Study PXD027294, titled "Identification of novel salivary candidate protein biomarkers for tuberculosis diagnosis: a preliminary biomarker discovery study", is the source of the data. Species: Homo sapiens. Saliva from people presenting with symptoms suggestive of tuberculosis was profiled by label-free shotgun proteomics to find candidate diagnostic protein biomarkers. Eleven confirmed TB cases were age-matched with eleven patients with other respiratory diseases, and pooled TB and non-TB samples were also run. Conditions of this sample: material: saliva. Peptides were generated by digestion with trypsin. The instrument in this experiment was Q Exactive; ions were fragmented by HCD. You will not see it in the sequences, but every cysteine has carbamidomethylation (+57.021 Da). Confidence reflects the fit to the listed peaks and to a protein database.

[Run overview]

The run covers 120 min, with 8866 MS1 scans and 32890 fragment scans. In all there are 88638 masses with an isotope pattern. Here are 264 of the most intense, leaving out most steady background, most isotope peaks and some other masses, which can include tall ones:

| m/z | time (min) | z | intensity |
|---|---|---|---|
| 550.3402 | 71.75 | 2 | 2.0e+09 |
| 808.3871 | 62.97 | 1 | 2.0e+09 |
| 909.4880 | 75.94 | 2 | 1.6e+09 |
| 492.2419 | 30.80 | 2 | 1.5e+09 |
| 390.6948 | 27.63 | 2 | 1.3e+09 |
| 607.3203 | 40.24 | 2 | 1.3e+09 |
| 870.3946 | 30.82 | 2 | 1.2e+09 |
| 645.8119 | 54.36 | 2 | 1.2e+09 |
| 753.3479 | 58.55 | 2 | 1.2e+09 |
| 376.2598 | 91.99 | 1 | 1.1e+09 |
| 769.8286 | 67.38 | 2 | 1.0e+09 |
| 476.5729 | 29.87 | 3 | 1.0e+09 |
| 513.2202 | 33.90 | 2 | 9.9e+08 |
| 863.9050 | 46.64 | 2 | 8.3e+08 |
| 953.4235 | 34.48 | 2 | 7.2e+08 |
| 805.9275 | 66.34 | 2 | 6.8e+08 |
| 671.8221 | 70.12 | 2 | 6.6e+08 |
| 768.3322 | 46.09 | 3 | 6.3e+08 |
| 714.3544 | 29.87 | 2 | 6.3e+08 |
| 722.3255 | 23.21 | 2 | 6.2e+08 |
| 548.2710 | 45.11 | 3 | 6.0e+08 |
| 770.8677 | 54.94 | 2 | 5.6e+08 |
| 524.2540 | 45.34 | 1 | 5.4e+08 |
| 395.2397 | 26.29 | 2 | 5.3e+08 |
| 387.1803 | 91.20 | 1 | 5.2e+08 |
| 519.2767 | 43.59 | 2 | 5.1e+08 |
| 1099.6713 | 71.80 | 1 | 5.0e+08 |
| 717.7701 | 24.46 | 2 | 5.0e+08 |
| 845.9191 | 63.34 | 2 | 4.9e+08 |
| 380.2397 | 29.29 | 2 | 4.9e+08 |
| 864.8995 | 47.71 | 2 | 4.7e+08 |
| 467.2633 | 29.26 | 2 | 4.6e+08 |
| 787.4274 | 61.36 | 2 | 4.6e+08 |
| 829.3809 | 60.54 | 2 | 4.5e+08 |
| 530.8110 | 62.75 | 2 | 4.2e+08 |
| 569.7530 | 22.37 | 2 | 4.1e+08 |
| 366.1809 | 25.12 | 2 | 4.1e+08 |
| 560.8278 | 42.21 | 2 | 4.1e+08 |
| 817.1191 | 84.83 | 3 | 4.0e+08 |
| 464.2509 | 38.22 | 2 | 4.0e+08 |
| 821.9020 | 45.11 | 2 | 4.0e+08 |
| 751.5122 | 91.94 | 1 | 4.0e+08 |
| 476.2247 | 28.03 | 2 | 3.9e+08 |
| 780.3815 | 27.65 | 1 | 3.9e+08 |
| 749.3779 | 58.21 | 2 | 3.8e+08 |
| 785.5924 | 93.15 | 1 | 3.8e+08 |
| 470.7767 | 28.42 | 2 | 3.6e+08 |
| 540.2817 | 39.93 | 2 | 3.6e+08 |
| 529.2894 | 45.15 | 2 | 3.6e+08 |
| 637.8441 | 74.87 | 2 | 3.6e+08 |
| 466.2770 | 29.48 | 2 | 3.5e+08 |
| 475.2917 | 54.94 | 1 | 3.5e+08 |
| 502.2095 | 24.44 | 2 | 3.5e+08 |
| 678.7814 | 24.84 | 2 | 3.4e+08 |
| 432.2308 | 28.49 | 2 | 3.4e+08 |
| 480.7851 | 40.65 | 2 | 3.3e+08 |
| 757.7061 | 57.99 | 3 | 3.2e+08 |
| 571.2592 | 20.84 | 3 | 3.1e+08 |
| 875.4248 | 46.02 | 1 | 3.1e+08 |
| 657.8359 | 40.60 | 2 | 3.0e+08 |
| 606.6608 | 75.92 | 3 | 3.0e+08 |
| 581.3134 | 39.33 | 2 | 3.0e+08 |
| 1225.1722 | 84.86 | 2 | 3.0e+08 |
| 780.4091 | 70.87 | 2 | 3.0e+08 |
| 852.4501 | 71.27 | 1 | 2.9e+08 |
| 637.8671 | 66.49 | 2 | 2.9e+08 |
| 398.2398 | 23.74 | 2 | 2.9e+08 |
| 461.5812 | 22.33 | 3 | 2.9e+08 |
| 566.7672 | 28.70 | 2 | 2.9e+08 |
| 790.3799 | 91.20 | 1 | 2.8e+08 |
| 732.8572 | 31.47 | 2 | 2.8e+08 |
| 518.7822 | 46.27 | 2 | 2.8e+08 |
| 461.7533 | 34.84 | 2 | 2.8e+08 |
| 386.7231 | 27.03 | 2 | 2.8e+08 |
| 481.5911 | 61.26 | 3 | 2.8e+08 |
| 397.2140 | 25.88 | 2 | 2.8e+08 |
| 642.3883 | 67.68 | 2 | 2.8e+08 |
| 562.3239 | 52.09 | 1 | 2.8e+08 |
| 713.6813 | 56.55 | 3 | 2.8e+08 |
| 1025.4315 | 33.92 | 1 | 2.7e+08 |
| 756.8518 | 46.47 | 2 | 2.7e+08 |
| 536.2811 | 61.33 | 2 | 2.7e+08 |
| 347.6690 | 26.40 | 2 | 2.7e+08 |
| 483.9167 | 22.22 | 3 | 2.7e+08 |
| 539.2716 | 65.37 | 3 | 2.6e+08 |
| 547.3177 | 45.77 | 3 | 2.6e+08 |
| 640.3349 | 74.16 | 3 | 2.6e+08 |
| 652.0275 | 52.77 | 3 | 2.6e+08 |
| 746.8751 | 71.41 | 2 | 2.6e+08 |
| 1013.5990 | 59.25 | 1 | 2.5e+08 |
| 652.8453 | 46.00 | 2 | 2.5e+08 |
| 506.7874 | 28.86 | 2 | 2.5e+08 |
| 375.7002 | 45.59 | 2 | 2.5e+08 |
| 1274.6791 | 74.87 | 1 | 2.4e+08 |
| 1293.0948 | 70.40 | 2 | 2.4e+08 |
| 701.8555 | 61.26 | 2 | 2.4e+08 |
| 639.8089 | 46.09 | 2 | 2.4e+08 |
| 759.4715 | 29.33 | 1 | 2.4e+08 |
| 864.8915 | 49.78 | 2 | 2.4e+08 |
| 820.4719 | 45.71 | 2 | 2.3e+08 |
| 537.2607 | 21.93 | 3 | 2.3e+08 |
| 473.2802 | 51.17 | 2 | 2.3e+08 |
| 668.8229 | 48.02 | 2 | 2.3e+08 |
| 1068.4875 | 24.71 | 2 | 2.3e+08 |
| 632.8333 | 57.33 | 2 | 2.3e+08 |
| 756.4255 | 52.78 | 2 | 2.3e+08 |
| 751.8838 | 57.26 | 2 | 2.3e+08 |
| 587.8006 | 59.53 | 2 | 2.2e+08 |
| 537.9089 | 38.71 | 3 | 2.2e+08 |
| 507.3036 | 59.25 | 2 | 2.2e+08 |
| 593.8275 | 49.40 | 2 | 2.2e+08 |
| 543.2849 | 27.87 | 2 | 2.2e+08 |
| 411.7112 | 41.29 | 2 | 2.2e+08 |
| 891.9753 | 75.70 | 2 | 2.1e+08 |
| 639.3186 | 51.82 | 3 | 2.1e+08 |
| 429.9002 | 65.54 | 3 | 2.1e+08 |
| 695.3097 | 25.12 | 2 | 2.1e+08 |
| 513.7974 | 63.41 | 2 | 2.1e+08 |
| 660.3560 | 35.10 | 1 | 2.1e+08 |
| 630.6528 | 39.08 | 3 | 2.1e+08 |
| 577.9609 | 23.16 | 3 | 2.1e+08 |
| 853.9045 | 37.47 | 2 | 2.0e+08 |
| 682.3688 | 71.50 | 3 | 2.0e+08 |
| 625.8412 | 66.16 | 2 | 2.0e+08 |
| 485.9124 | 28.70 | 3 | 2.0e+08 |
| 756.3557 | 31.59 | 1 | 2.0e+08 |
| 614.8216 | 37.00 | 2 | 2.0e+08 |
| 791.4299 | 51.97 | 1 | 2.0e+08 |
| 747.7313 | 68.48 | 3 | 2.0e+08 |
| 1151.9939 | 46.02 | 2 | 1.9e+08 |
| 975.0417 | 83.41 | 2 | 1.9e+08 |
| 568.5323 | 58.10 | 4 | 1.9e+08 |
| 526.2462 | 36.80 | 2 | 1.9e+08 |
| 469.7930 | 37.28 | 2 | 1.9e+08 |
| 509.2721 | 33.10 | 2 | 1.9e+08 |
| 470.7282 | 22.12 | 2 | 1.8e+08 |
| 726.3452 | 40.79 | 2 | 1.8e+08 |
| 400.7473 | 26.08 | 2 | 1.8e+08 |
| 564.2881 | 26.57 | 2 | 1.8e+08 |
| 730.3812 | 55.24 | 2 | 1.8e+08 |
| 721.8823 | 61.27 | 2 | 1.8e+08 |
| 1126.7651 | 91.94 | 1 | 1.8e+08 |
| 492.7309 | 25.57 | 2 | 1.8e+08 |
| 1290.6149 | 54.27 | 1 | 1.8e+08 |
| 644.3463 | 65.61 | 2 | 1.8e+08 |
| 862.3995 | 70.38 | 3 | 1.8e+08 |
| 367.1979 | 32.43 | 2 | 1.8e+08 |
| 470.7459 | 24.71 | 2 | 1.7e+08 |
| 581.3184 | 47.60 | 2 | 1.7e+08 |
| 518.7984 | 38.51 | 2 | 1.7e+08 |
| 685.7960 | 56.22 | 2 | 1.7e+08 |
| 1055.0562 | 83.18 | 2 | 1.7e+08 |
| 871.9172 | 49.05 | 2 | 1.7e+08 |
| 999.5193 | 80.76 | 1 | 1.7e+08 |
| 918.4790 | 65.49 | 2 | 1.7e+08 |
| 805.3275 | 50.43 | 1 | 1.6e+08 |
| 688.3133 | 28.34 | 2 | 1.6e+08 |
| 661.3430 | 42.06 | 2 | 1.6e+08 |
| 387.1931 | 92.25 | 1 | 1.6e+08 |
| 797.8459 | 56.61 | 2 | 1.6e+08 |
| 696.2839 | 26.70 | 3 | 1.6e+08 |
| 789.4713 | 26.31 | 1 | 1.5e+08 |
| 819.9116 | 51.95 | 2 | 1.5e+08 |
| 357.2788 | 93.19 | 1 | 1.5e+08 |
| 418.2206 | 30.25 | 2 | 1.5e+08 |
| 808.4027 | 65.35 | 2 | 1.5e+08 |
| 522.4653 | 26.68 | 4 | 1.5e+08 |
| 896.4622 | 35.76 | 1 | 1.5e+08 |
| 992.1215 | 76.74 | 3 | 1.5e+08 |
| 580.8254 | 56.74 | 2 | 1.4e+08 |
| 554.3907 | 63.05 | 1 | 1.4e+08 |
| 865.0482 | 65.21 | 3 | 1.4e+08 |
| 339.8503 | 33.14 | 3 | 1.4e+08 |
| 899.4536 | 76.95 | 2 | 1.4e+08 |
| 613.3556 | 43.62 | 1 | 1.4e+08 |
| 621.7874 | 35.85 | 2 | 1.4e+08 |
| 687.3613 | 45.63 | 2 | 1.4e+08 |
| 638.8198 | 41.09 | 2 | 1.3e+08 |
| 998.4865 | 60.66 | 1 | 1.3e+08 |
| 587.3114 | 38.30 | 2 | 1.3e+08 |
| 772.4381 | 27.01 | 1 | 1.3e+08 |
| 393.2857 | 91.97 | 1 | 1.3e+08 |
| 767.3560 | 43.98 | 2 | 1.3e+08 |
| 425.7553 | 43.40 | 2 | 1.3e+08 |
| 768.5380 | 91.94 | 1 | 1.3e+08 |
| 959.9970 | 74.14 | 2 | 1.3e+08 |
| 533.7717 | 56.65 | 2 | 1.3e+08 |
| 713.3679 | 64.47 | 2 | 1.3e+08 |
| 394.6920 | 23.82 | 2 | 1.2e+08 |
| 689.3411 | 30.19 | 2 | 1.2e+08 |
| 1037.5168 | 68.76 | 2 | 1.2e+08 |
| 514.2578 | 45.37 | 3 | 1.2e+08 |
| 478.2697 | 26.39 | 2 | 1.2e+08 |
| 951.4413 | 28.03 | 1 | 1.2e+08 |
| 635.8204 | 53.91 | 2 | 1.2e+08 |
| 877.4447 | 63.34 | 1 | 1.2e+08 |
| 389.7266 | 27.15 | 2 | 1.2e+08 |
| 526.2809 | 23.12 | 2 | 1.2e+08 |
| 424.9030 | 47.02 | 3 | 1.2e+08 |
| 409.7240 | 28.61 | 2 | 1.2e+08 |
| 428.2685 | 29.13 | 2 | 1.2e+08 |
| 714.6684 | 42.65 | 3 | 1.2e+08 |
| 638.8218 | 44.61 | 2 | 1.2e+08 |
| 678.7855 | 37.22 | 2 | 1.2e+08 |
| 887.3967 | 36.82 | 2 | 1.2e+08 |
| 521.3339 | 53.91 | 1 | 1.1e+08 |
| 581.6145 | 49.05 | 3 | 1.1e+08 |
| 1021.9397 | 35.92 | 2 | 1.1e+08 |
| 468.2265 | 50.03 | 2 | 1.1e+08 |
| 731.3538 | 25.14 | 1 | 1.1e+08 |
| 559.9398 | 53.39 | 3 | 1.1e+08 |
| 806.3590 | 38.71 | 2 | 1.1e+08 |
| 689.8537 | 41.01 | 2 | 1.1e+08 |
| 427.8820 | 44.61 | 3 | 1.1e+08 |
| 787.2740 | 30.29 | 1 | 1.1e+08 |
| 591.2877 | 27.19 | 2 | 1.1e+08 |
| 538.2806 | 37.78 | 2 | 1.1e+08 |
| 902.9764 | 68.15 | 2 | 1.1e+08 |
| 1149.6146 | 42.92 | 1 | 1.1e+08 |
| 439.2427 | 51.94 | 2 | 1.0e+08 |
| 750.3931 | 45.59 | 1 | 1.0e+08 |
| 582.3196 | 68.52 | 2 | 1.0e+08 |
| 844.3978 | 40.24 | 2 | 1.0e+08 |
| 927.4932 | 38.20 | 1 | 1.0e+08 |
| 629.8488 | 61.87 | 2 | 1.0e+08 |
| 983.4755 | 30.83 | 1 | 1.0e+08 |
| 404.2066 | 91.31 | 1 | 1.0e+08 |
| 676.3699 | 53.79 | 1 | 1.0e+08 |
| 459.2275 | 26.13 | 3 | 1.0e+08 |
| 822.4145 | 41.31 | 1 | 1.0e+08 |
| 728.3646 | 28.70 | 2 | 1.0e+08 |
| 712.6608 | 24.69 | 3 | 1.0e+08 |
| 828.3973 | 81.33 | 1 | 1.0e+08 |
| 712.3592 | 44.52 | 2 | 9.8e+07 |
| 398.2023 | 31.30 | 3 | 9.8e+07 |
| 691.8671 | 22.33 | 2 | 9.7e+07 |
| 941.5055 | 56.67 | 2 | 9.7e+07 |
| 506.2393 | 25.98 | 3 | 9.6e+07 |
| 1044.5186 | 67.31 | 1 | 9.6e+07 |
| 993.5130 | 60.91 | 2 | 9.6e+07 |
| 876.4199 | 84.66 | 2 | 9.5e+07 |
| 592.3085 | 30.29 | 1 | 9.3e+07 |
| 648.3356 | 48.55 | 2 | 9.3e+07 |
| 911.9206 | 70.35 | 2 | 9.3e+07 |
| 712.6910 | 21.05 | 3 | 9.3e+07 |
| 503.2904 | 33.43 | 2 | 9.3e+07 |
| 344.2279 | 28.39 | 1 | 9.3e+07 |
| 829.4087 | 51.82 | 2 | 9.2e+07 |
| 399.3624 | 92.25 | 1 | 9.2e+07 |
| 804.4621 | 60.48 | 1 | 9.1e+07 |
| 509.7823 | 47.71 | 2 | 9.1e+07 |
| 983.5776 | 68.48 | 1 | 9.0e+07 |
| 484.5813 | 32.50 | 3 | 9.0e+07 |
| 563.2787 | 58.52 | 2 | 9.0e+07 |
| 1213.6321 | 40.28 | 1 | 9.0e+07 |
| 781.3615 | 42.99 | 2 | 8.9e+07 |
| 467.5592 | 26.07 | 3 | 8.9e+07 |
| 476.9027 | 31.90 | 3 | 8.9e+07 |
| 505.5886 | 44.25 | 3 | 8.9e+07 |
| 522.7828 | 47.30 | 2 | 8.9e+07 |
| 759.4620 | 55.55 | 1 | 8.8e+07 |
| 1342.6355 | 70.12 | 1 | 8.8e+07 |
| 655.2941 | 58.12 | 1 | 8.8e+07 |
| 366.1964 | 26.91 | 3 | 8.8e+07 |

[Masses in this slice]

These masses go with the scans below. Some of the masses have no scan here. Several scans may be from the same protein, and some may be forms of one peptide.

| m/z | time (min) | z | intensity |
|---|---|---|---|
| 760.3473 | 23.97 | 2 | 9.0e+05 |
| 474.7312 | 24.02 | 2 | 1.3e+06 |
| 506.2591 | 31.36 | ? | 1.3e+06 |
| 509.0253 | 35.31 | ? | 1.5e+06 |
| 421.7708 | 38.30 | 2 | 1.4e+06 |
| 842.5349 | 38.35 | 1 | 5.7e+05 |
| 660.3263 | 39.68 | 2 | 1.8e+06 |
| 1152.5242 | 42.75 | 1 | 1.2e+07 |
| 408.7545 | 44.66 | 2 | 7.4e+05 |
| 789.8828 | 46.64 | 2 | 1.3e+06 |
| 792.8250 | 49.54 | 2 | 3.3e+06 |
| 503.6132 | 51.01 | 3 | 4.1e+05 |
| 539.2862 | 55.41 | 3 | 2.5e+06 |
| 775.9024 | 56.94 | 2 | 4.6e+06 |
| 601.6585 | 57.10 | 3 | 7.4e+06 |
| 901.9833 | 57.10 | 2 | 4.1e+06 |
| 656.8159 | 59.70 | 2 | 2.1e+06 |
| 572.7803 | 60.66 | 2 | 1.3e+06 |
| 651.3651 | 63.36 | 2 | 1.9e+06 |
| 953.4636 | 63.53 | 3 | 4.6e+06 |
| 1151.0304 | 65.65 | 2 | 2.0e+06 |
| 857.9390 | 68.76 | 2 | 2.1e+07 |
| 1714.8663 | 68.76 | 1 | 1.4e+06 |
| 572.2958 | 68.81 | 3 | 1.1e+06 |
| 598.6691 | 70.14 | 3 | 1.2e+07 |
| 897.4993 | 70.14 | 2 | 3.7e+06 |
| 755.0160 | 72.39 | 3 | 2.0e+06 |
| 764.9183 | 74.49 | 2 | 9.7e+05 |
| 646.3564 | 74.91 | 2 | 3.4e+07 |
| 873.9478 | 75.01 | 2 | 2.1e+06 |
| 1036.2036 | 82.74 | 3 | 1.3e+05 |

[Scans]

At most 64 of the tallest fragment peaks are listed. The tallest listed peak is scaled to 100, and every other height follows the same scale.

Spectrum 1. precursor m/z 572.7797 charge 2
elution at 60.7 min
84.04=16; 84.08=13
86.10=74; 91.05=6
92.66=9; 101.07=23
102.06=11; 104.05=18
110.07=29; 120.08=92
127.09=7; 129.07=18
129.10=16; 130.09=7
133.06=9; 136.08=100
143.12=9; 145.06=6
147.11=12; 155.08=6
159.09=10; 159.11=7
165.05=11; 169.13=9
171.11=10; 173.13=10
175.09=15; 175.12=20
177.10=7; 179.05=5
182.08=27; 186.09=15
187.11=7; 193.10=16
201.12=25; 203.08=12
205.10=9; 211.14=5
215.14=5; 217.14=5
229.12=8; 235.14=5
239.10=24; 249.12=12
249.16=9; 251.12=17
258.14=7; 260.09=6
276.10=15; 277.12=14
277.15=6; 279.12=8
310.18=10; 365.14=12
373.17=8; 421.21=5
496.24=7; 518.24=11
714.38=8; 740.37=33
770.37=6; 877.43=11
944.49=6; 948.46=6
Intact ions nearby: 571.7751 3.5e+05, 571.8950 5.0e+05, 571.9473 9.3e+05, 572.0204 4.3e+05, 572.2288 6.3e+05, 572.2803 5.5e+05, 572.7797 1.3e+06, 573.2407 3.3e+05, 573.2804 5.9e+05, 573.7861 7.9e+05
Ion assignments:
* 182.08 = y1
* 239.10 = y2
* 496.24 = y5
* 229.12 = b2
* 373.17 = b4
* 365.14 = y4-18
* 201.12 = a2
* 258.14 = internal SGL
* 260.09 = internal DSG
* 421.21 = internal SGLY
* 86.10 = Imm-L/I
* 136.08 = Imm-Y
Top candidate: IDSGLYLGSGY, favoured, 80%

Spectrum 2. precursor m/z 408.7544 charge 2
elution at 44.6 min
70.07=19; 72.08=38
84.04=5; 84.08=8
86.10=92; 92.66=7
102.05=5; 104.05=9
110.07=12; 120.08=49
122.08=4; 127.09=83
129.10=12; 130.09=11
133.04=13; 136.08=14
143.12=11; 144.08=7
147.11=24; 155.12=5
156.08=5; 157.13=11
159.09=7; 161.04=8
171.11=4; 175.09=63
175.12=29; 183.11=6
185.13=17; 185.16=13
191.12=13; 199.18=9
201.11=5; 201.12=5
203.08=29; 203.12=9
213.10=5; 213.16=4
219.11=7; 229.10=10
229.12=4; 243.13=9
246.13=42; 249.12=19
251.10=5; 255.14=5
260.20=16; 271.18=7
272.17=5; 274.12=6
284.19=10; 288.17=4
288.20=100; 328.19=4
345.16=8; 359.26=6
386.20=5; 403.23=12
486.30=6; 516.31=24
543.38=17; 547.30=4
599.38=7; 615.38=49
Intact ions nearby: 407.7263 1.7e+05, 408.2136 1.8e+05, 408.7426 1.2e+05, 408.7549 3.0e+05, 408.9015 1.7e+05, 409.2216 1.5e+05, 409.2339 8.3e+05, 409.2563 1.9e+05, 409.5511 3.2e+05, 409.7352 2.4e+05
Ion assignments:
* 147.11 = y1
* 260.20 = y2
* 359.26 = y3
* 543.38 = y5
* 274.12 = b2
* 345.16 = b3
* 129.10 = y1-18
* 130.09 = y1-17
* 133.04 = a1
* 246.13 = a2
* 284.19 = internal ALV
* 72.08 = Imm-V
* 84.08 = Imm-K-17
* 86.10 = Imm-L/I
Top candidate: CIALVLK, uncertain, 45%

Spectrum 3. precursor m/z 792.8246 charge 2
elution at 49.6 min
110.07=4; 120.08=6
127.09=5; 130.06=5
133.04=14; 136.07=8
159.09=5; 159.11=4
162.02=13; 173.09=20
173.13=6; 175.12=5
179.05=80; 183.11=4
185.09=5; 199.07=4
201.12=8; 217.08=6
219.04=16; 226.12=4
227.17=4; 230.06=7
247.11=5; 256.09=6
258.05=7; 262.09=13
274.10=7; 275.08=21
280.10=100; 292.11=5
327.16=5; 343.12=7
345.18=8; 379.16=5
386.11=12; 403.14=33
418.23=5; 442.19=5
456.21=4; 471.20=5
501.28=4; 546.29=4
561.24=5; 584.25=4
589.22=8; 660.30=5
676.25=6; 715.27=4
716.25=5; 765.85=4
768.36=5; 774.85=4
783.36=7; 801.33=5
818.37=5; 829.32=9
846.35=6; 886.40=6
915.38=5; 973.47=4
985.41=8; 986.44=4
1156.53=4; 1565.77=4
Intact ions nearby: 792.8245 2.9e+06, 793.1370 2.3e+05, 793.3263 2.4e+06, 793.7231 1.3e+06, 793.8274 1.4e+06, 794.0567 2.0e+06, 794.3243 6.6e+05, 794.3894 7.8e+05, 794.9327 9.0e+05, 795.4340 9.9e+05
Ion assignments:
* 179.05 = y1
* 280.10 = y2
* 379.16 = y3
* 275.08 = b2
* 403.14 = b3
* 589.22 = b4
* 676.25 = b5
* 846.35 = b7
* 262.09 = y2-18
* 258.05 = b2-17
* 386.11 = b3-17
* 829.32 = b7-17
* 915.38 = b8-18
* 133.04 = a1
* 173.13 = internal LS-28
* 183.11 = internal LS-18
* 199.07 = internal SE-18
* 201.12 = internal LS
* 217.08 = internal SE
* 256.09 = internal SEG-18
* 274.10 = internal SEG
* 345.18 = internal SGLS
* 159.09 = Imm-W
Top candidate: CNQWSGLSEGSVTC, secure, 99%

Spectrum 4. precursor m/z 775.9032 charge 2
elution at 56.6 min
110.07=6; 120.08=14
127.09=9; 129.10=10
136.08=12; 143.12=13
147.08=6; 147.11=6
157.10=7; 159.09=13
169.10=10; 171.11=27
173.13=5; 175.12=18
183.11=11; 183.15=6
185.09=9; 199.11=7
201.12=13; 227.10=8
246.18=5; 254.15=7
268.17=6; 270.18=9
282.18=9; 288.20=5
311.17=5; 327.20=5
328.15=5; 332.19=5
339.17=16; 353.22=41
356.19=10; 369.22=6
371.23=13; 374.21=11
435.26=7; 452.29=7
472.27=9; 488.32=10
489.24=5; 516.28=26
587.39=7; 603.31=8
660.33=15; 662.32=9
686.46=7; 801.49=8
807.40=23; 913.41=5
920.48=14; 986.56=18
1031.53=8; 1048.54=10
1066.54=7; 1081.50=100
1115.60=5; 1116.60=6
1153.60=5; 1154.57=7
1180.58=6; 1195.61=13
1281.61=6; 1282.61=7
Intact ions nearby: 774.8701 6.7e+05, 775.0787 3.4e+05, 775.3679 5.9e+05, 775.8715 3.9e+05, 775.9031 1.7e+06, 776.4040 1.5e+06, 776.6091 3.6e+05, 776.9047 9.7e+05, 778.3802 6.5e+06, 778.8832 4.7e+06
Ion assignments:
* 147.11 = y1
* 332.19 = y3
* 516.28 = y5
* 603.31 = y6
* 660.33 = y7
* 807.40 = y8
* 920.48 = y9
* 1048.54 = y10
* 1195.61 = y11
* 185.09 = b2
* 356.19 = b3
* 129.10 = y1-18
* 339.17 = b3-17
* 157.10 = a2
* 120.08 = Imm-F
Top candidate: SPK[+43.0058]FQLFGSPSGQK, probable, 90%

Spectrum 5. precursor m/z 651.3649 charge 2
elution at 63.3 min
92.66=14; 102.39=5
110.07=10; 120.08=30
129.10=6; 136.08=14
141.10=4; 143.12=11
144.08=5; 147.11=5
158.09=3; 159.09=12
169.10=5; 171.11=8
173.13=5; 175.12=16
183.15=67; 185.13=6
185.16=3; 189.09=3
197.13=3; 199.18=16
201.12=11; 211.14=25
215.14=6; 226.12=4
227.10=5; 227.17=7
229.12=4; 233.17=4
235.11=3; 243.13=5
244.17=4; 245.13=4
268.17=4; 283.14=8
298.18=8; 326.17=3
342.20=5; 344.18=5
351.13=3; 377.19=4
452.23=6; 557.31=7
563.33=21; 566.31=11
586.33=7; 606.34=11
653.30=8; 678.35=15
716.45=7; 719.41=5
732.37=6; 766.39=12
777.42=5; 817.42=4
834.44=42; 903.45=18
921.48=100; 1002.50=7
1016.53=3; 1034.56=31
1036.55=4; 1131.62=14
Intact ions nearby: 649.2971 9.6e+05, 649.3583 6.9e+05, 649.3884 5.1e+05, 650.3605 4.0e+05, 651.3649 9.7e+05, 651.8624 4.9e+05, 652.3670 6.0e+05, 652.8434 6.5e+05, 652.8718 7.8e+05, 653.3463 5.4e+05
Ion assignments:
* 175.12 = y1
* 563.33 = y4
* 678.35 = y5
* 777.42 = y6
* 834.44 = y7
* 921.48 = y8
* 1034.56 = y9
* 1131.62 = y10
* 566.31 = y10^2+
* 171.11 = b2
* 268.17 = b3
* 158.09 = y1-17
* 817.42 = y7-17
* 557.31 = y10-18^2+
* 143.12 = a2
* 141.10 = internal AP-28
* 169.10 = internal AP
* 173.13 = internal LS-28
* 183.15 = internal PL-28
* 201.12 = internal LS
* 211.14 = internal PL
* 298.18 = internal PLS
* 120.08 = Imm-F
Top candidate: VAPLSGVDFQLR, secure, 99%

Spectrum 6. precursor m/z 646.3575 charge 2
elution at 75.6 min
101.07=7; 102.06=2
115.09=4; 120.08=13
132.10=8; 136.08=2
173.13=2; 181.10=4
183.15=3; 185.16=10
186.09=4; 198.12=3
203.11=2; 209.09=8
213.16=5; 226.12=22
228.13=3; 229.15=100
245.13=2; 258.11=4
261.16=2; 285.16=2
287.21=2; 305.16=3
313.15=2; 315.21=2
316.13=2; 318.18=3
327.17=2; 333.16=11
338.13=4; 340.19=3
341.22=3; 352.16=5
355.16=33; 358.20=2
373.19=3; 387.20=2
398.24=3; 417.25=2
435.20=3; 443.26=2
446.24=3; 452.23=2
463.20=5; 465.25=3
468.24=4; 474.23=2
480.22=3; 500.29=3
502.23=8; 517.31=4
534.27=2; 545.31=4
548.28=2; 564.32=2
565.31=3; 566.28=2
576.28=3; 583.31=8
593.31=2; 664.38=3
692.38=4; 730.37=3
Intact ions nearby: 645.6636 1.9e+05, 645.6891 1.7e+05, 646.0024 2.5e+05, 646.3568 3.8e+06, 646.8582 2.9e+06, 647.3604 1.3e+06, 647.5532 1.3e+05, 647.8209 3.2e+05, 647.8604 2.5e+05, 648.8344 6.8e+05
Ion assignments: none
Top candidate: not identified

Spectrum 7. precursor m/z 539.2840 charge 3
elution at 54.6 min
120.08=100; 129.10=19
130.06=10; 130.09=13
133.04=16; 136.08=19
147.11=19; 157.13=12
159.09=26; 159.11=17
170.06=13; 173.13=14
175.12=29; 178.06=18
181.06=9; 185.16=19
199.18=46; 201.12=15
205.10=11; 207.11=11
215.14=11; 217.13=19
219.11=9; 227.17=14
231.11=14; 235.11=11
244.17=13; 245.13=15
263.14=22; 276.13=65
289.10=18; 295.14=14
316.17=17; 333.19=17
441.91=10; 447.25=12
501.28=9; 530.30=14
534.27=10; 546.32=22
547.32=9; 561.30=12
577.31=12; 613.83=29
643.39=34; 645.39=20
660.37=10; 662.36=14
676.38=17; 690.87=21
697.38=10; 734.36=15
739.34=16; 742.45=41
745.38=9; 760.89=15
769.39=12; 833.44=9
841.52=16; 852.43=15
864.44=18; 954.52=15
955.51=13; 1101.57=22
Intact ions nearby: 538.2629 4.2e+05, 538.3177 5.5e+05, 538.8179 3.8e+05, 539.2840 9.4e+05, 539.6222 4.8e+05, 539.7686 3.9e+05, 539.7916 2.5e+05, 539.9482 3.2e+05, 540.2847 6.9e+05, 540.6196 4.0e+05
Ion assignments:
* 147.11 = y1
* 333.19 = y2
* 697.38 = y5
* 954.52 = y8
* 1101.57 = y9
* 227.17 = b2
* 129.10 = y1-18
* 130.09 = y1-17
* 316.17 = y2-17
* 199.18 = a2
* 120.08 = Imm-F
* 133.04 = Imm-C(cam)
* 159.09 = Imm-W
Top candidate: LLCQFGTVQHVWK, probable, 85%

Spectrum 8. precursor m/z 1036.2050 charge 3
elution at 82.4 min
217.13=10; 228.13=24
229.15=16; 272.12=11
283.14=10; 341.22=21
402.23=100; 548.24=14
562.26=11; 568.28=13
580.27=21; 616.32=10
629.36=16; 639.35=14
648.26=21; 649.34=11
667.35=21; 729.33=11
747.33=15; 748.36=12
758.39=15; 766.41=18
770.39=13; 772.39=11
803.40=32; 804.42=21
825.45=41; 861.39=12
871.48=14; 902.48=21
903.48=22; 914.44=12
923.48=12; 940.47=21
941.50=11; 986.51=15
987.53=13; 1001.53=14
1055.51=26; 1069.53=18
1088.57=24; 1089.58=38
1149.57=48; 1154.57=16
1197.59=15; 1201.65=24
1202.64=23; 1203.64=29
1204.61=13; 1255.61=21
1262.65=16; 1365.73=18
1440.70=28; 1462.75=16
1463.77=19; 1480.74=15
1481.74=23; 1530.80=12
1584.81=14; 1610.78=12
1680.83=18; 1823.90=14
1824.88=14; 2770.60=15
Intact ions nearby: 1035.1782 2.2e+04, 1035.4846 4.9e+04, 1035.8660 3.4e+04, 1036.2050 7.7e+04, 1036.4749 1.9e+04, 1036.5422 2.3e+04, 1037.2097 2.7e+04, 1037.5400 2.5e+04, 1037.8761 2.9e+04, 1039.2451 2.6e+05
Ion assignments:
* 825.45 = y7
* 940.47 = y8
* 1055.51 = y9
* 1154.57 = y10
* 1255.61 = y11
* 1440.70 = y13
* 770.39 = y14^2+
* 228.13 = b2
* 341.22 = b3
* 941.50 = b8
* 1480.74 = b27^2+
* 229.15 = y2-17
* 923.48 = b8-18
* 272.12 = internal VGD
* 580.27 = internal PYATF
Top candidate: NIILE[+43.9898]EGKEILVGDVGQTVDDPYATFVK, outside chance, 15% or NIILEE[+43.9898]GKEILVGDVGQTVDDPYATFVK, outside chance, 15%
The doubt is over which residue is modified.

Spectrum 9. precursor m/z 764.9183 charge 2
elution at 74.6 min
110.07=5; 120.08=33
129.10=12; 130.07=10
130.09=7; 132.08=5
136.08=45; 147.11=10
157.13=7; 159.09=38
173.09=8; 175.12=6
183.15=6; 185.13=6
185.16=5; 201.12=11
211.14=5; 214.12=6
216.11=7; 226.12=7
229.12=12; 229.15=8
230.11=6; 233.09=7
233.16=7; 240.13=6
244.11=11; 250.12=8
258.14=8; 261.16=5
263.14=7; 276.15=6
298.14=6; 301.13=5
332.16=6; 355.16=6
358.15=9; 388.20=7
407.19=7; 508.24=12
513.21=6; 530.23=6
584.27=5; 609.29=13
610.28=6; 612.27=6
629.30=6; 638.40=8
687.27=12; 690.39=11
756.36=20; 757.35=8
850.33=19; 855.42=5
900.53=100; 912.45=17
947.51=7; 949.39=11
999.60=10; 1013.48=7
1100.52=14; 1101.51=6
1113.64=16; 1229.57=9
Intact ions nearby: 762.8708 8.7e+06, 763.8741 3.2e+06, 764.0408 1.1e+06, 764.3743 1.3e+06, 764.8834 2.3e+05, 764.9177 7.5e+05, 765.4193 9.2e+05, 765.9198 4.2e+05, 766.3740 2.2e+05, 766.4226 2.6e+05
Ion assignments:
* 263.14 = y2
* 690.39 = y6
* 900.53 = y8
* 999.60 = y9
* 1113.64 = y10
* 173.09 = b2
* 230.11 = b3
* 530.23 = b5
* 629.30 = b6
* 513.21 = b5-17
* 612.27 = b6-17
* 358.15 = internal GWN
* 638.40 = internal PIGTLR
* 120.08 = Imm-F
* 159.09 = Imm-W
Top candidate: TAGWNVPIGTLRPF, secure, 99%

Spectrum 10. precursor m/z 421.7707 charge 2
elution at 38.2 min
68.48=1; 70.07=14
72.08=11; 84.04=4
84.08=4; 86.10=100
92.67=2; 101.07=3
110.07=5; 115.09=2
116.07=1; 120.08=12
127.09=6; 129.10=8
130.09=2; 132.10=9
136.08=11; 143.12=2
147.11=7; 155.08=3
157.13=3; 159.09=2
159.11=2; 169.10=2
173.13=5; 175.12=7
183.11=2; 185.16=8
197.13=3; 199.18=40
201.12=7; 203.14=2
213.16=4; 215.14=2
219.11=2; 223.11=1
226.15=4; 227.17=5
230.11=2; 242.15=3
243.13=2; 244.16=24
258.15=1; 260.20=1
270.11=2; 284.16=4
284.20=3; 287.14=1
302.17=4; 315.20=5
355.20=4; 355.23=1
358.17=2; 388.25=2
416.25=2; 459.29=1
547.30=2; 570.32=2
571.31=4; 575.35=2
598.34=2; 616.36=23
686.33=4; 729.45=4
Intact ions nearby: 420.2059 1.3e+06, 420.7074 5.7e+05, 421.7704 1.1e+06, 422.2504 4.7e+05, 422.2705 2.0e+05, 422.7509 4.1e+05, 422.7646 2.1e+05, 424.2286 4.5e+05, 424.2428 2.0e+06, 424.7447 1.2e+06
Ion assignments:
* 147.11 = y1
* 244.16 = y2
* 315.20 = y3
* 416.25 = y4
* 616.36 = y6
* 729.45 = y7
* 227.17 = b2
* 129.10 = y1-18
* 130.09 = y1-17
* 226.15 = y2-18
* 199.18 = a2
* 169.10 = internal AP
* 173.13 = internal IS-28
* 183.11 = internal IS-18
* 197.13 = internal LT-18
* 201.12 = internal IS
* 215.14 = internal LT
* 284.16 = internal SLT-18
* 302.17 = internal SLT
* 70.07 = Imm-P
* 84.08 = Imm-K-17
* 86.10 = Imm-L/I
Top candidate: LISLTAPK, secure, 99%

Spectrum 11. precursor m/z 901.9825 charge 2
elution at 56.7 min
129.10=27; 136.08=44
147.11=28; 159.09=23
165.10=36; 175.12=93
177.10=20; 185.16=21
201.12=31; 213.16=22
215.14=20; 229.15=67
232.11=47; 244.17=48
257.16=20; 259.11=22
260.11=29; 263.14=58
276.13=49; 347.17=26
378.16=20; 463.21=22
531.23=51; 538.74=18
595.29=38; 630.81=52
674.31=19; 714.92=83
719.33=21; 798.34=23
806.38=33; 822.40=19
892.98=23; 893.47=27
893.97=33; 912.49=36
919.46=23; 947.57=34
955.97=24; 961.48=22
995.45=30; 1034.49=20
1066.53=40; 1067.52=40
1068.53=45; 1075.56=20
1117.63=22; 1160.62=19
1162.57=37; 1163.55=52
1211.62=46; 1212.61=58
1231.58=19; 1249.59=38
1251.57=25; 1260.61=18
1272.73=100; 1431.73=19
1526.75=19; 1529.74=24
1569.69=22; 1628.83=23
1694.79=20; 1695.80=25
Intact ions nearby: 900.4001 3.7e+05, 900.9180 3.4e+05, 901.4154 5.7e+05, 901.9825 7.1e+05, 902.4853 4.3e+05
Ion assignments:
* 175.12 = y1
* 947.57 = y9
* 1272.73 = y12
* 714.92 = y13^2+
* 260.11 = b2
* 531.23 = b4
* 538.74 = b9^2+
* 595.29 = b10^2+
* 1260.61 = b11
* 630.81 = b11^2+
* 1628.83 = b15
* 257.16 = y2-17
* 232.11 = a2
* 893.47 = prec-17^2+
* 136.08 = Imm-Y
* 893.97 = prec-17^2+ 13C
Top candidate: CVDRPVEGYLAVAVVR, secure, 99%

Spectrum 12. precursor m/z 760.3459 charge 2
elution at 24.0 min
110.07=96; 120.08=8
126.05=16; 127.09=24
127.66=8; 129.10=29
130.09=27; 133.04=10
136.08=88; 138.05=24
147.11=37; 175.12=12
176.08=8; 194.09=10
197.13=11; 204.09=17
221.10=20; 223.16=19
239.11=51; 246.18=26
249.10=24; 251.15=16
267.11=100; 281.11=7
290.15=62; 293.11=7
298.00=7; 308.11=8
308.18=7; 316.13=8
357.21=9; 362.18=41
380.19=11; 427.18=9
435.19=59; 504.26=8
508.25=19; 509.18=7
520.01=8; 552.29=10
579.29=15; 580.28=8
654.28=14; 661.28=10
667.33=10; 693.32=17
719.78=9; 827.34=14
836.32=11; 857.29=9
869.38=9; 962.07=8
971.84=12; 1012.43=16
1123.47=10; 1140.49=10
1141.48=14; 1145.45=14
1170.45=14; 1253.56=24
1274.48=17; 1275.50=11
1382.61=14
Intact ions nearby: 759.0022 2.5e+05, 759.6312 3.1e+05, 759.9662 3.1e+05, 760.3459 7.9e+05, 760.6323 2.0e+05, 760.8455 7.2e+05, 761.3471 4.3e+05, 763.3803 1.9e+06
Ion assignments:
* 147.11 = y1
* 246.18 = y2
* 504.26 = y4
* 667.33 = y5
* 827.34 = y6
* 1012.43 = y8
* 1140.49 = y9
* 1253.56 = y10
* 1382.61 = y11
* 267.11 = b2
* 380.19 = b3
* 508.25 = b4
* 579.29 = b5
* 693.32 = b6
* 427.18 = b7^2+
* 1145.45 = b9
* 1274.48 = b10
* 129.10 = y1-18
* 130.09 = y1-17
* 357.21 = y3-18
* 1123.47 = y9-17
* 249.10 = b2-18
* 362.18 = b3-18
* 836.32 = b7-17
* 239.11 = a2
* 293.11 = internal YE
* 509.18 = internal ANCY
* 110.07 = Imm-H
* 133.04 = Imm-C(cam)
* 136.08 = Imm-Y
* 1141.48 = y9 13C
Top candidate: HELQANCYEEVK, secure, 99%

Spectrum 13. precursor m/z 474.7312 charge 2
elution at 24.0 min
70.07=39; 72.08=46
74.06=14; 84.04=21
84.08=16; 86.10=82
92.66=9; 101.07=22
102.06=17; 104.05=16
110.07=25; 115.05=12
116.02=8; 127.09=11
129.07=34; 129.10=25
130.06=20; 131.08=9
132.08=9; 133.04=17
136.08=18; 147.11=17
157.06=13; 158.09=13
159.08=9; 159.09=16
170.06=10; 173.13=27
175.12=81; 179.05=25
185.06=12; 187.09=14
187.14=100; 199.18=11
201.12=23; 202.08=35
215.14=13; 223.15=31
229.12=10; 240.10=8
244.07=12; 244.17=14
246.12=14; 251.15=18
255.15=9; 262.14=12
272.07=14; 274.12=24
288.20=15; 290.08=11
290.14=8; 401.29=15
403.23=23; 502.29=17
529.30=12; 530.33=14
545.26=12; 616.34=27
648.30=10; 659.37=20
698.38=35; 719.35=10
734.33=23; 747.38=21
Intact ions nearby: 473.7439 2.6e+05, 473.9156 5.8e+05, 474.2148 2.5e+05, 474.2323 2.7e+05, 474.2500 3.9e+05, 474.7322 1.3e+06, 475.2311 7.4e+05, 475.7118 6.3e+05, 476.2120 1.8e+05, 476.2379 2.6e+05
Ion assignments:
* 175.12 = y1
* 290.14 = y2
* 403.23 = y3
* 502.29 = y4
* 616.34 = y5
* 747.38 = y6
* 202.08 = b2
* 158.09 = y1-17
* 185.06 = b2-17
* 72.08 = Imm-V
* 86.10 = Imm-L/I
* 104.05 = Imm-M
Top candidate: SNMNVIDR, secure, 99%

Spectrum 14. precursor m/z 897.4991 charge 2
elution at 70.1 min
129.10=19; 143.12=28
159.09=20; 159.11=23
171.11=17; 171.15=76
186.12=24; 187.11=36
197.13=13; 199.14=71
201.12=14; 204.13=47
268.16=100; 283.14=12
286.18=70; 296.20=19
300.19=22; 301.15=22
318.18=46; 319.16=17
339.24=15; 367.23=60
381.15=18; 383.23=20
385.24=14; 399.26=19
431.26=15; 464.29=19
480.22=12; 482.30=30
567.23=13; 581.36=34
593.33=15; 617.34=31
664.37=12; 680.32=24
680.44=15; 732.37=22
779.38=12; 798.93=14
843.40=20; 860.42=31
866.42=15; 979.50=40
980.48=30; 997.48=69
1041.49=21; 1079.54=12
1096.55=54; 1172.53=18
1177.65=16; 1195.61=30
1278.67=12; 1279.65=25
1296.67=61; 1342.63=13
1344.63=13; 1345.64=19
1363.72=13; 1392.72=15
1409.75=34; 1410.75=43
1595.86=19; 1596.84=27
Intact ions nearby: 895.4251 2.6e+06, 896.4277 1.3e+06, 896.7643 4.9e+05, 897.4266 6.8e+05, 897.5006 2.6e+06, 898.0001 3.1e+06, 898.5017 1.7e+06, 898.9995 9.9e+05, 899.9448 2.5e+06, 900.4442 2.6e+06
Ion assignments:
* 204.13 = y2
* 318.18 = y3
* 431.26 = y4
* 617.34 = y5
* 732.37 = y6
* 860.42 = y7
* 997.48 = y8
* 1096.55 = y9
* 1195.61 = y10
* 1296.67 = y11
* 1409.75 = y12
* 1595.86 = y14
* 199.14 = b2
* 286.18 = b3
* 385.24 = b4
* 1177.65 = b11
* 1363.72 = b12
* 129.10 = y1-18
* 186.12 = y2-18
* 187.11 = y2-17
* 301.15 = y3-17
* 843.40 = y7-17
* 1079.54 = y9-17
* 1278.67 = y11-18
* 1279.65 = y11-17
* 1392.72 = y12-17
* 268.16 = b3-18
* 367.23 = b4-18
* 581.36 = b6-18
* 680.44 = b7-18
* 171.15 = a2
* 201.12 = internal TV
* 300.19 = internal SVL
* 381.15 = internal HQD
* 399.26 = internal VSVL
* 480.22 = internal VHQD
* 567.23 = internal HQDW
* 159.09 = Imm-W
* 1410.75 = y12 13C
Top candidate: VVSVLTVVHQDWLNGK, secure, 99%

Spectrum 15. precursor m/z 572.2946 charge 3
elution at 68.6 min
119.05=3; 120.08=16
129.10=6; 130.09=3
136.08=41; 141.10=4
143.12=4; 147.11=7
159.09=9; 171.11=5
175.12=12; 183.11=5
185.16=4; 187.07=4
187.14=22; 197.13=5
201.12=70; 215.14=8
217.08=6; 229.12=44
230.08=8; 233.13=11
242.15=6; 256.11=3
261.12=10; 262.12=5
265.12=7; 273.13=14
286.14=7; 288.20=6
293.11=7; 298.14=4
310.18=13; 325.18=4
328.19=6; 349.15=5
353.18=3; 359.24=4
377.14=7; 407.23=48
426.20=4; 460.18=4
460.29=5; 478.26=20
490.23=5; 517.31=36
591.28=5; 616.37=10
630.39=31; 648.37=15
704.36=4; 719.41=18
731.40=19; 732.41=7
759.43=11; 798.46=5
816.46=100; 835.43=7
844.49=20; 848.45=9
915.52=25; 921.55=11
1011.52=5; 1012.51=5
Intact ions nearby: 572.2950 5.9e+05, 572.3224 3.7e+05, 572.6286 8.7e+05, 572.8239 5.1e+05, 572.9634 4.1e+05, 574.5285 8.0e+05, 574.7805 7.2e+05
Ion assignments:
* 147.11 = y1
* 310.18 = y2
* 407.23 = y3
* 478.26 = y4
* 648.37 = y6
* 719.41 = y7
* 848.45 = y8
* 1011.52 = y9
* 215.14 = b2
* 591.28 = b6
* 704.36 = b7
* 129.10 = y1-18
* 130.09 = y1-17
* 197.13 = b2-18
* 426.20 = b5-18
* 187.14 = a2
* 230.08 = internal DGG
* 242.15 = internal AGL
* 262.12 = internal GGF
* 286.14 = internal LDG
* 377.14 = internal DGGF
* 120.08 = Imm-F
* 136.08 = Imm-Y
Top candidate: TLDGGFIYEAGLAPYK, secure, 99%

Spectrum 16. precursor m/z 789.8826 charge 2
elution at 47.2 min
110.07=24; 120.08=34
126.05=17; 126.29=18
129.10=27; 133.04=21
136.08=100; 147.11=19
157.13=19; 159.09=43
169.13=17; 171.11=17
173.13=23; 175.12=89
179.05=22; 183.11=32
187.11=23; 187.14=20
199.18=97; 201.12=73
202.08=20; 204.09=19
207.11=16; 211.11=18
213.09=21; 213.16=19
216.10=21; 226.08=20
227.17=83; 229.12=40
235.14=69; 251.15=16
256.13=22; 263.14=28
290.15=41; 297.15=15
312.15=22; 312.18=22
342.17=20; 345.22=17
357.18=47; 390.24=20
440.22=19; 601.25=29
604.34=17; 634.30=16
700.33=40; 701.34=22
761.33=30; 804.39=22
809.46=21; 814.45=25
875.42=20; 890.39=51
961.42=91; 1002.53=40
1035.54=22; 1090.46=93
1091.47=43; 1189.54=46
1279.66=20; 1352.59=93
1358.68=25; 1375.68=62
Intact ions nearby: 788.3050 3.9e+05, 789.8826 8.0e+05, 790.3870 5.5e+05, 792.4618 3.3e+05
Ion assignments:
* 175.12 = y1
* 290.15 = y2
* 761.33 = y6
* 890.39 = y7
* 961.42 = y8
* 1090.46 = y9
* 1189.54 = y10
* 1352.59 = y11
* 227.17 = b2
* 390.24 = b3
* 199.18 = a2
* 357.18 = internal EQV
* 136.08 = Imm-Y
Top candidate: LIYVEAEQVEDDR, secure, 99%

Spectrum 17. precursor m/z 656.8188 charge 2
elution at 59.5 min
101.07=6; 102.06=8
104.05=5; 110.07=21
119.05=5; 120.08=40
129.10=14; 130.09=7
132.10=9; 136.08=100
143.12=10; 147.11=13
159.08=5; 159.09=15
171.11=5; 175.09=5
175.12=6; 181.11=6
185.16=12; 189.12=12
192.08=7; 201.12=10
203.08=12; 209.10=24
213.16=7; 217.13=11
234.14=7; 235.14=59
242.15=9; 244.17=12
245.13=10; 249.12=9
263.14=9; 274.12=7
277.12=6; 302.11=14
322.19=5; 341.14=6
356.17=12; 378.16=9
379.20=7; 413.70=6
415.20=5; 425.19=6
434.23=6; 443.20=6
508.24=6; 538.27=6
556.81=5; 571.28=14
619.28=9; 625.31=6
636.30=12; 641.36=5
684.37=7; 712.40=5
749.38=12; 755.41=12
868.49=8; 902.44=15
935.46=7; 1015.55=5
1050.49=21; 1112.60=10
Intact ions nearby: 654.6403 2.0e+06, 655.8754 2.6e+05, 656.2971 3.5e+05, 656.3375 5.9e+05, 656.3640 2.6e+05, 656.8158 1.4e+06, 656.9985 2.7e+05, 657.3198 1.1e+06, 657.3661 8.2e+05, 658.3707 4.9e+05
Ion assignments:
* 147.11 = y1
* 379.20 = y3
* 508.24 = y4
* 636.30 = y5
* 749.38 = y6
* 935.46 = y7
* 1050.49 = y8
* 263.14 = b2
* 378.16 = b3
* 129.10 = y1-18
* 130.09 = y1-17
* 619.28 = y5-17
* 245.13 = b2-18
* 235.14 = a2
* 242.15 = internal IQ
* 274.12 = internal DW-28
* 302.11 = internal DW
* 415.20 = internal DWI
* 101.07 = Imm-Q
* 102.06 = Imm-E
* 104.05 = Imm-M
* 136.08 = Imm-Y
* 159.09 = Imm-W
Top candidate: YVDWIQETMK, secure, 99%

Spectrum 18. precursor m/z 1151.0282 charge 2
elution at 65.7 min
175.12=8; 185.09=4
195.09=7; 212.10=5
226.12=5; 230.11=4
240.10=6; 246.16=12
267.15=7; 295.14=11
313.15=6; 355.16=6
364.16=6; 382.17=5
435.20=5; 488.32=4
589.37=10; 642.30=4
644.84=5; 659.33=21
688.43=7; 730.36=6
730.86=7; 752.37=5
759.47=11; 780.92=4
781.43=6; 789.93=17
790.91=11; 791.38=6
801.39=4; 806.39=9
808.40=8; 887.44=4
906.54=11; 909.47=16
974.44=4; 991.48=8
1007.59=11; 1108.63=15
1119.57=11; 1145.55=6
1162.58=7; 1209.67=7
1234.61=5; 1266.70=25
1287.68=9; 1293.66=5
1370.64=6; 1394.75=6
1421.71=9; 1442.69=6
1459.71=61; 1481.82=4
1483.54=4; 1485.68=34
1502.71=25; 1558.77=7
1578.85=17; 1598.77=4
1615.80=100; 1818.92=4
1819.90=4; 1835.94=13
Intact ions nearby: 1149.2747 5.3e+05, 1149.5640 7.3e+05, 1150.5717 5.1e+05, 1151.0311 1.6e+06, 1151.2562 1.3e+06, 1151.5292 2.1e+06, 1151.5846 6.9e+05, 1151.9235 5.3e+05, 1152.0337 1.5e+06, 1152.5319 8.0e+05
Ion assignments: none
Top candidate: not identified

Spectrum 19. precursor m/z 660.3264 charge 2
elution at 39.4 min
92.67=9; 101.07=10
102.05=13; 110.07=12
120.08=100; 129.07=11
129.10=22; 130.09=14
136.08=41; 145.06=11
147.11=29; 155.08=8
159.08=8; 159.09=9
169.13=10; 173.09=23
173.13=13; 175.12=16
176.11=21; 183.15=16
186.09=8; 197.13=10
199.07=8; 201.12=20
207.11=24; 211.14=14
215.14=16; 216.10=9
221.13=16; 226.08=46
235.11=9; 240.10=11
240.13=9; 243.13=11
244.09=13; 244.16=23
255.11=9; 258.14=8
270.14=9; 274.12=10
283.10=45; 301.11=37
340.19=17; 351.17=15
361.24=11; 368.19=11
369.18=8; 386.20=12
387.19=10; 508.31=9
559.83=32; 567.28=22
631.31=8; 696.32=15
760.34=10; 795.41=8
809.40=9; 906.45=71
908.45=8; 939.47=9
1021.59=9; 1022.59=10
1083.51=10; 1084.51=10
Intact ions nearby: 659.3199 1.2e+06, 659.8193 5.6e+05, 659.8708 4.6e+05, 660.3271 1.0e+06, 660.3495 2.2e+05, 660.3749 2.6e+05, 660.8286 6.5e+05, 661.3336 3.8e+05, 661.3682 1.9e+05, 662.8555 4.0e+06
Ion assignments:
* 147.11 = y1
* 567.28 = y4
* 696.32 = y5
* 809.40 = y6
* 906.45 = y7
* 244.09 = b2
* 301.11 = b3
* 129.10 = y1-18
* 130.09 = y1-17
* 258.14 = y2-18
* 386.20 = y3-18
* 387.19 = y3-17
* 226.08 = b2-18
* 283.10 = b3-18
* 102.05 = a1
* 216.10 = a2
* 340.19 = internal PLE
* 631.31 = internal PLEYQ
* 101.07 = Imm-Q
* 136.08 = Imm-Y
Top candidate: ENGLPLEYQEK, secure, 99%

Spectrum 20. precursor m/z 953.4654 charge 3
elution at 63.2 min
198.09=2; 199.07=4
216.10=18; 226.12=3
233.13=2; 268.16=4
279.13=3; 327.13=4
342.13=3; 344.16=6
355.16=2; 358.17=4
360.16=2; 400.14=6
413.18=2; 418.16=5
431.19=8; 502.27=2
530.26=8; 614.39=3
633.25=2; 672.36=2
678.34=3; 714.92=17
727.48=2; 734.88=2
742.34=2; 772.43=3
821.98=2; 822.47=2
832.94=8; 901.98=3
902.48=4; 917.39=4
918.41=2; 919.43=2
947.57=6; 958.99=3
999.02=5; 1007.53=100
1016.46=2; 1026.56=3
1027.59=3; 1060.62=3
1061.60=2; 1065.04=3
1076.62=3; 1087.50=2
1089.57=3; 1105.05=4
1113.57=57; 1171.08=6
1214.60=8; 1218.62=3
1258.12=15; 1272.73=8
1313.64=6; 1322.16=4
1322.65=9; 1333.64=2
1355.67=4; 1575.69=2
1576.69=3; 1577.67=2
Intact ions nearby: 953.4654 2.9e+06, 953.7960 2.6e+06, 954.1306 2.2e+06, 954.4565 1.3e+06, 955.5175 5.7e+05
Compared with scan 11, the neutral mass is about 1055.42 Da heavier. Recurring here: that scan's y9, y12 and y13^2+.
Ion assignments:
* 614.39 = y6
* 727.48 = y7
* 947.57 = y9
* 1076.62 = y10
* 1272.73 = y12
* 714.92 = y13^2+
* 772.43 = y14^2+
* 821.98 = y15^2+
* 901.98 = y16^2+
* 958.99 = y17^2+
* 1007.53 = y18^2+
* 1065.04 = y19^2+
* 1113.57 = y20^2+
* 1171.08 = y21^2+
* 1214.60 = y22^2+
* 1258.12 = y23^2+
* 1322.16 = y24^2+
* 216.10 = b2
* 344.16 = b3
* 431.19 = b4
* 633.25 = b6
* 999.02 = y18-17^2+
* 1105.05 = y20-17^2+
* 1313.64 = y24-17^2+
* 198.09 = b2-18
* 199.07 = b2-17
* 327.13 = b3-17
* 413.18 = b4-18
* 1333.64 = b25-18^2+
* 418.16 = internal QSSD
* 902.48 = y16^2+ 13C
Top candidate: SQQSSDPDPNCVDRPVEGYLAVAVVR, secure, 99%

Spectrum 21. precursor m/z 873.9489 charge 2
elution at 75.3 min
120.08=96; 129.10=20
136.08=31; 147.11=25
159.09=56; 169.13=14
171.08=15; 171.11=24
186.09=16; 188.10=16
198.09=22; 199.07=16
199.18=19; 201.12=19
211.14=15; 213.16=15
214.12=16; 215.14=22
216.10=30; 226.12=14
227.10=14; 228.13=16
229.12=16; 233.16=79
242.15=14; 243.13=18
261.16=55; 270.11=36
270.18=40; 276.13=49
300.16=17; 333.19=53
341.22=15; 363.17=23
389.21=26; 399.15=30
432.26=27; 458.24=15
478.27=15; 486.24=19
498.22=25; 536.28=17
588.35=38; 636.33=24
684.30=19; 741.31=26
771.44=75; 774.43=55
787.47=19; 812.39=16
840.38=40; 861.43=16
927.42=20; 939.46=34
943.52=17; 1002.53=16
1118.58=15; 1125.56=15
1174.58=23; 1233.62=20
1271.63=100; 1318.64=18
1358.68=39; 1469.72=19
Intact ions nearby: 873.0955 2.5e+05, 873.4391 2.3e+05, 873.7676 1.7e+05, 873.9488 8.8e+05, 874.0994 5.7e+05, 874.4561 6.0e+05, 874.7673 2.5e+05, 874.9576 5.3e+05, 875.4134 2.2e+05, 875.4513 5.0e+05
Ion assignments:
* 147.11 = y1
* 333.19 = y2
* 432.26 = y3
* 588.35 = y5
* 774.43 = y6
* 1002.53 = y8
* 1174.58 = y10
* 1271.63 = y11
* 636.33 = y11^2+
* 1358.68 = y12
* 261.16 = b2
* 389.21 = b3
* 129.10 = y1-18
* 1469.72 = y13-17
* 458.24 = b4-18
* 233.16 = a2
* 188.10 = internal QS-28
* 198.09 = internal QS-18
* 201.12 = internal EV-28
* 216.10 = internal QS
* 229.12 = internal EV
* 270.11 = internal PGD
* 276.13 = internal FQ
* 363.17 = internal FQS
* 399.15 = internal PGDE
* 498.22 = internal PGDEV
* 120.08 = Imm-F
* 159.09 = Imm-W
Top candidate: IFQSPGDEVWGVVWK, secure, 99%

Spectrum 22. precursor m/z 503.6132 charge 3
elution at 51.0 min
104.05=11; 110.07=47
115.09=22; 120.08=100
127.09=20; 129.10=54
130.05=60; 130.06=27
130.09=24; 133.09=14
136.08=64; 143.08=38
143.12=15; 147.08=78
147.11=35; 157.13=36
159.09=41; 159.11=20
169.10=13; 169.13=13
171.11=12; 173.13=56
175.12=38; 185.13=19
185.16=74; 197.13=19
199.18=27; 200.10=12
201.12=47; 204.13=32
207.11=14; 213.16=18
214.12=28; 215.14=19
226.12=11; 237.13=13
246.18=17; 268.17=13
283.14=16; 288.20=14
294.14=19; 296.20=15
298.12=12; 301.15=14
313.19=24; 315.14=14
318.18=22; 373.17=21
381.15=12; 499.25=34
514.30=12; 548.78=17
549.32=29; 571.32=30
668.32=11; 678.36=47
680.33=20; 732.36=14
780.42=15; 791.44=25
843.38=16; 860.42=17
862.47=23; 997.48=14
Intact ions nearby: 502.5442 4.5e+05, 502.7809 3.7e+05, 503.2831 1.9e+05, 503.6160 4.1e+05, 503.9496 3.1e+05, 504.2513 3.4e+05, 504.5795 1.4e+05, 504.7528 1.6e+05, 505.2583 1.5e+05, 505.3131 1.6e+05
Relative to scan 14, this peptide measures about 285.17 Da lighter. Recurring here: scan 14's y2, y3, y6, y7 and y8.
Ion assignments:
* 147.11 = y1
* 204.13 = y2
* 318.18 = y3
* 732.36 = y6
* 860.42 = y7
* 997.48 = y8
* 499.25 = y8^2+
* 548.78 = y9^2+
* 213.16 = b2
* 129.10 = y1-18
* 130.09 = y1-17
* 301.15 = y3-17
* 296.20 = b3-18
* 185.16 = a2
* 381.15 = internal HQD
* 110.07 = Imm-H
* 159.09 = Imm-W
Top candidate: VLTVVHQDWLNGK, secure, 99%

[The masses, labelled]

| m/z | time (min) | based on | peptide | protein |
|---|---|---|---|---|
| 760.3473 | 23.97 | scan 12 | HELQANCYEEVK | CFL1 |
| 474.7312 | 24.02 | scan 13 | SNMNVIDR | NPEPPS (or a close relative) |
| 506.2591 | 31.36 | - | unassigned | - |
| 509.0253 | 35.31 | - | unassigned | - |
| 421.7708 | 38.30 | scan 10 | LISLTAPK | NAXE |
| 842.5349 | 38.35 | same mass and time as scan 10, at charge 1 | LISLTAPK | NAXE |
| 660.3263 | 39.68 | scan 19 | ENGLPLEYQEK | GGCT |
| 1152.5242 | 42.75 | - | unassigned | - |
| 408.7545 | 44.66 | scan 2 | CIALVLK (only a guess) | LTF, if the peptide is right |
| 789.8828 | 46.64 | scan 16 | LIYVEAEQVEDDR | NPEPPS |
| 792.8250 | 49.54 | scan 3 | CNQWSGLSEGSVTC | LTF |
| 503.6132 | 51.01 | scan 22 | VLTVVHQDWLNGK | IGHG2 |
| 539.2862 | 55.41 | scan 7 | LLCQFGTVQHVWK | CD177 |
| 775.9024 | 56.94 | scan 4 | SPK[+43.0058]FQLFGSPSGQK | LTF |
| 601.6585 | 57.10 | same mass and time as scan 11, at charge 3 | CVDRPVEGYLAVAVVR | LTF |
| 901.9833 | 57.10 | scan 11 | CVDRPVEGYLAVAVVR | LTF |
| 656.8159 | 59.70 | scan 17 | YVDWIQETMK | KLK11 |
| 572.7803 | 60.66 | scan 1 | IDSGLYLGSGY (uncertain) | LTF, if the peptide is right |
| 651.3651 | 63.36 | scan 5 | VAPLSGVDFQLR | A1BG |
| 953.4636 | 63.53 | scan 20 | SQQSSDPDPNCVDRPVEGYLAVAVVR | LTF |
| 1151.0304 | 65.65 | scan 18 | unassigned | - |
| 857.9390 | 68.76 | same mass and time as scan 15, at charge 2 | TLDGGFIYEAGLAPYK | LTF |
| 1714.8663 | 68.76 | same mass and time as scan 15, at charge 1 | TLDGGFIYEAGLAPYK | LTF |
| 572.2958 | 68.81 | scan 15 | TLDGGFIYEAGLAPYK | LTF |
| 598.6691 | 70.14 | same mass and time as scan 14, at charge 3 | VVSVLTVVHQDWLNGK | IGHG2 |
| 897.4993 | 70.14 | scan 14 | VVSVLTVVHQDWLNGK | IGHG2 |
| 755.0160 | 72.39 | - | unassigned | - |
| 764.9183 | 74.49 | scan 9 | TAGWNVPIGTLRPF | LTF |
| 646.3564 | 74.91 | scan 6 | unassigned | - |
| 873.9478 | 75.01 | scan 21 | IFQSPGDEVWGVVWK | GGCT |
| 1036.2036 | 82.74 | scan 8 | NIILE[+43.9898]EGKEILVGDVGQTVDDPYATFVK (only a guess) | CFL1, if the peptide is right |

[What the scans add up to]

- Scans 3, 4, 9, 11, 15 and 20: 6 peptides of Lactotransferrin (LTF, P02788). These scans cover residues 77-92, 141-154, 302-315, 377-390 and 436-461 of its 710 residues. Scans 1 and 2 may belong here too.
- Scans 13 and 16: 2 peptides of Puromycin-sensitive aminopeptidase (NPEPPS, P55786). These scans cover residues 214-221 and 505-517 of its 919 residues. 1 of the peptides could also come from a close relative.
- Scans 14 and 22: 2 peptides of Immunoglobulin heavy constant gamma 2 (IGHG2, P01859). These scans cover residues 181-196 of its 395 residues.
- Scans 19 and 21: 2 peptides of Gamma-glutamylcyclotransferase (GGCT, O75223). These scans cover residues 71-85 and 149-159 of its 188 residues.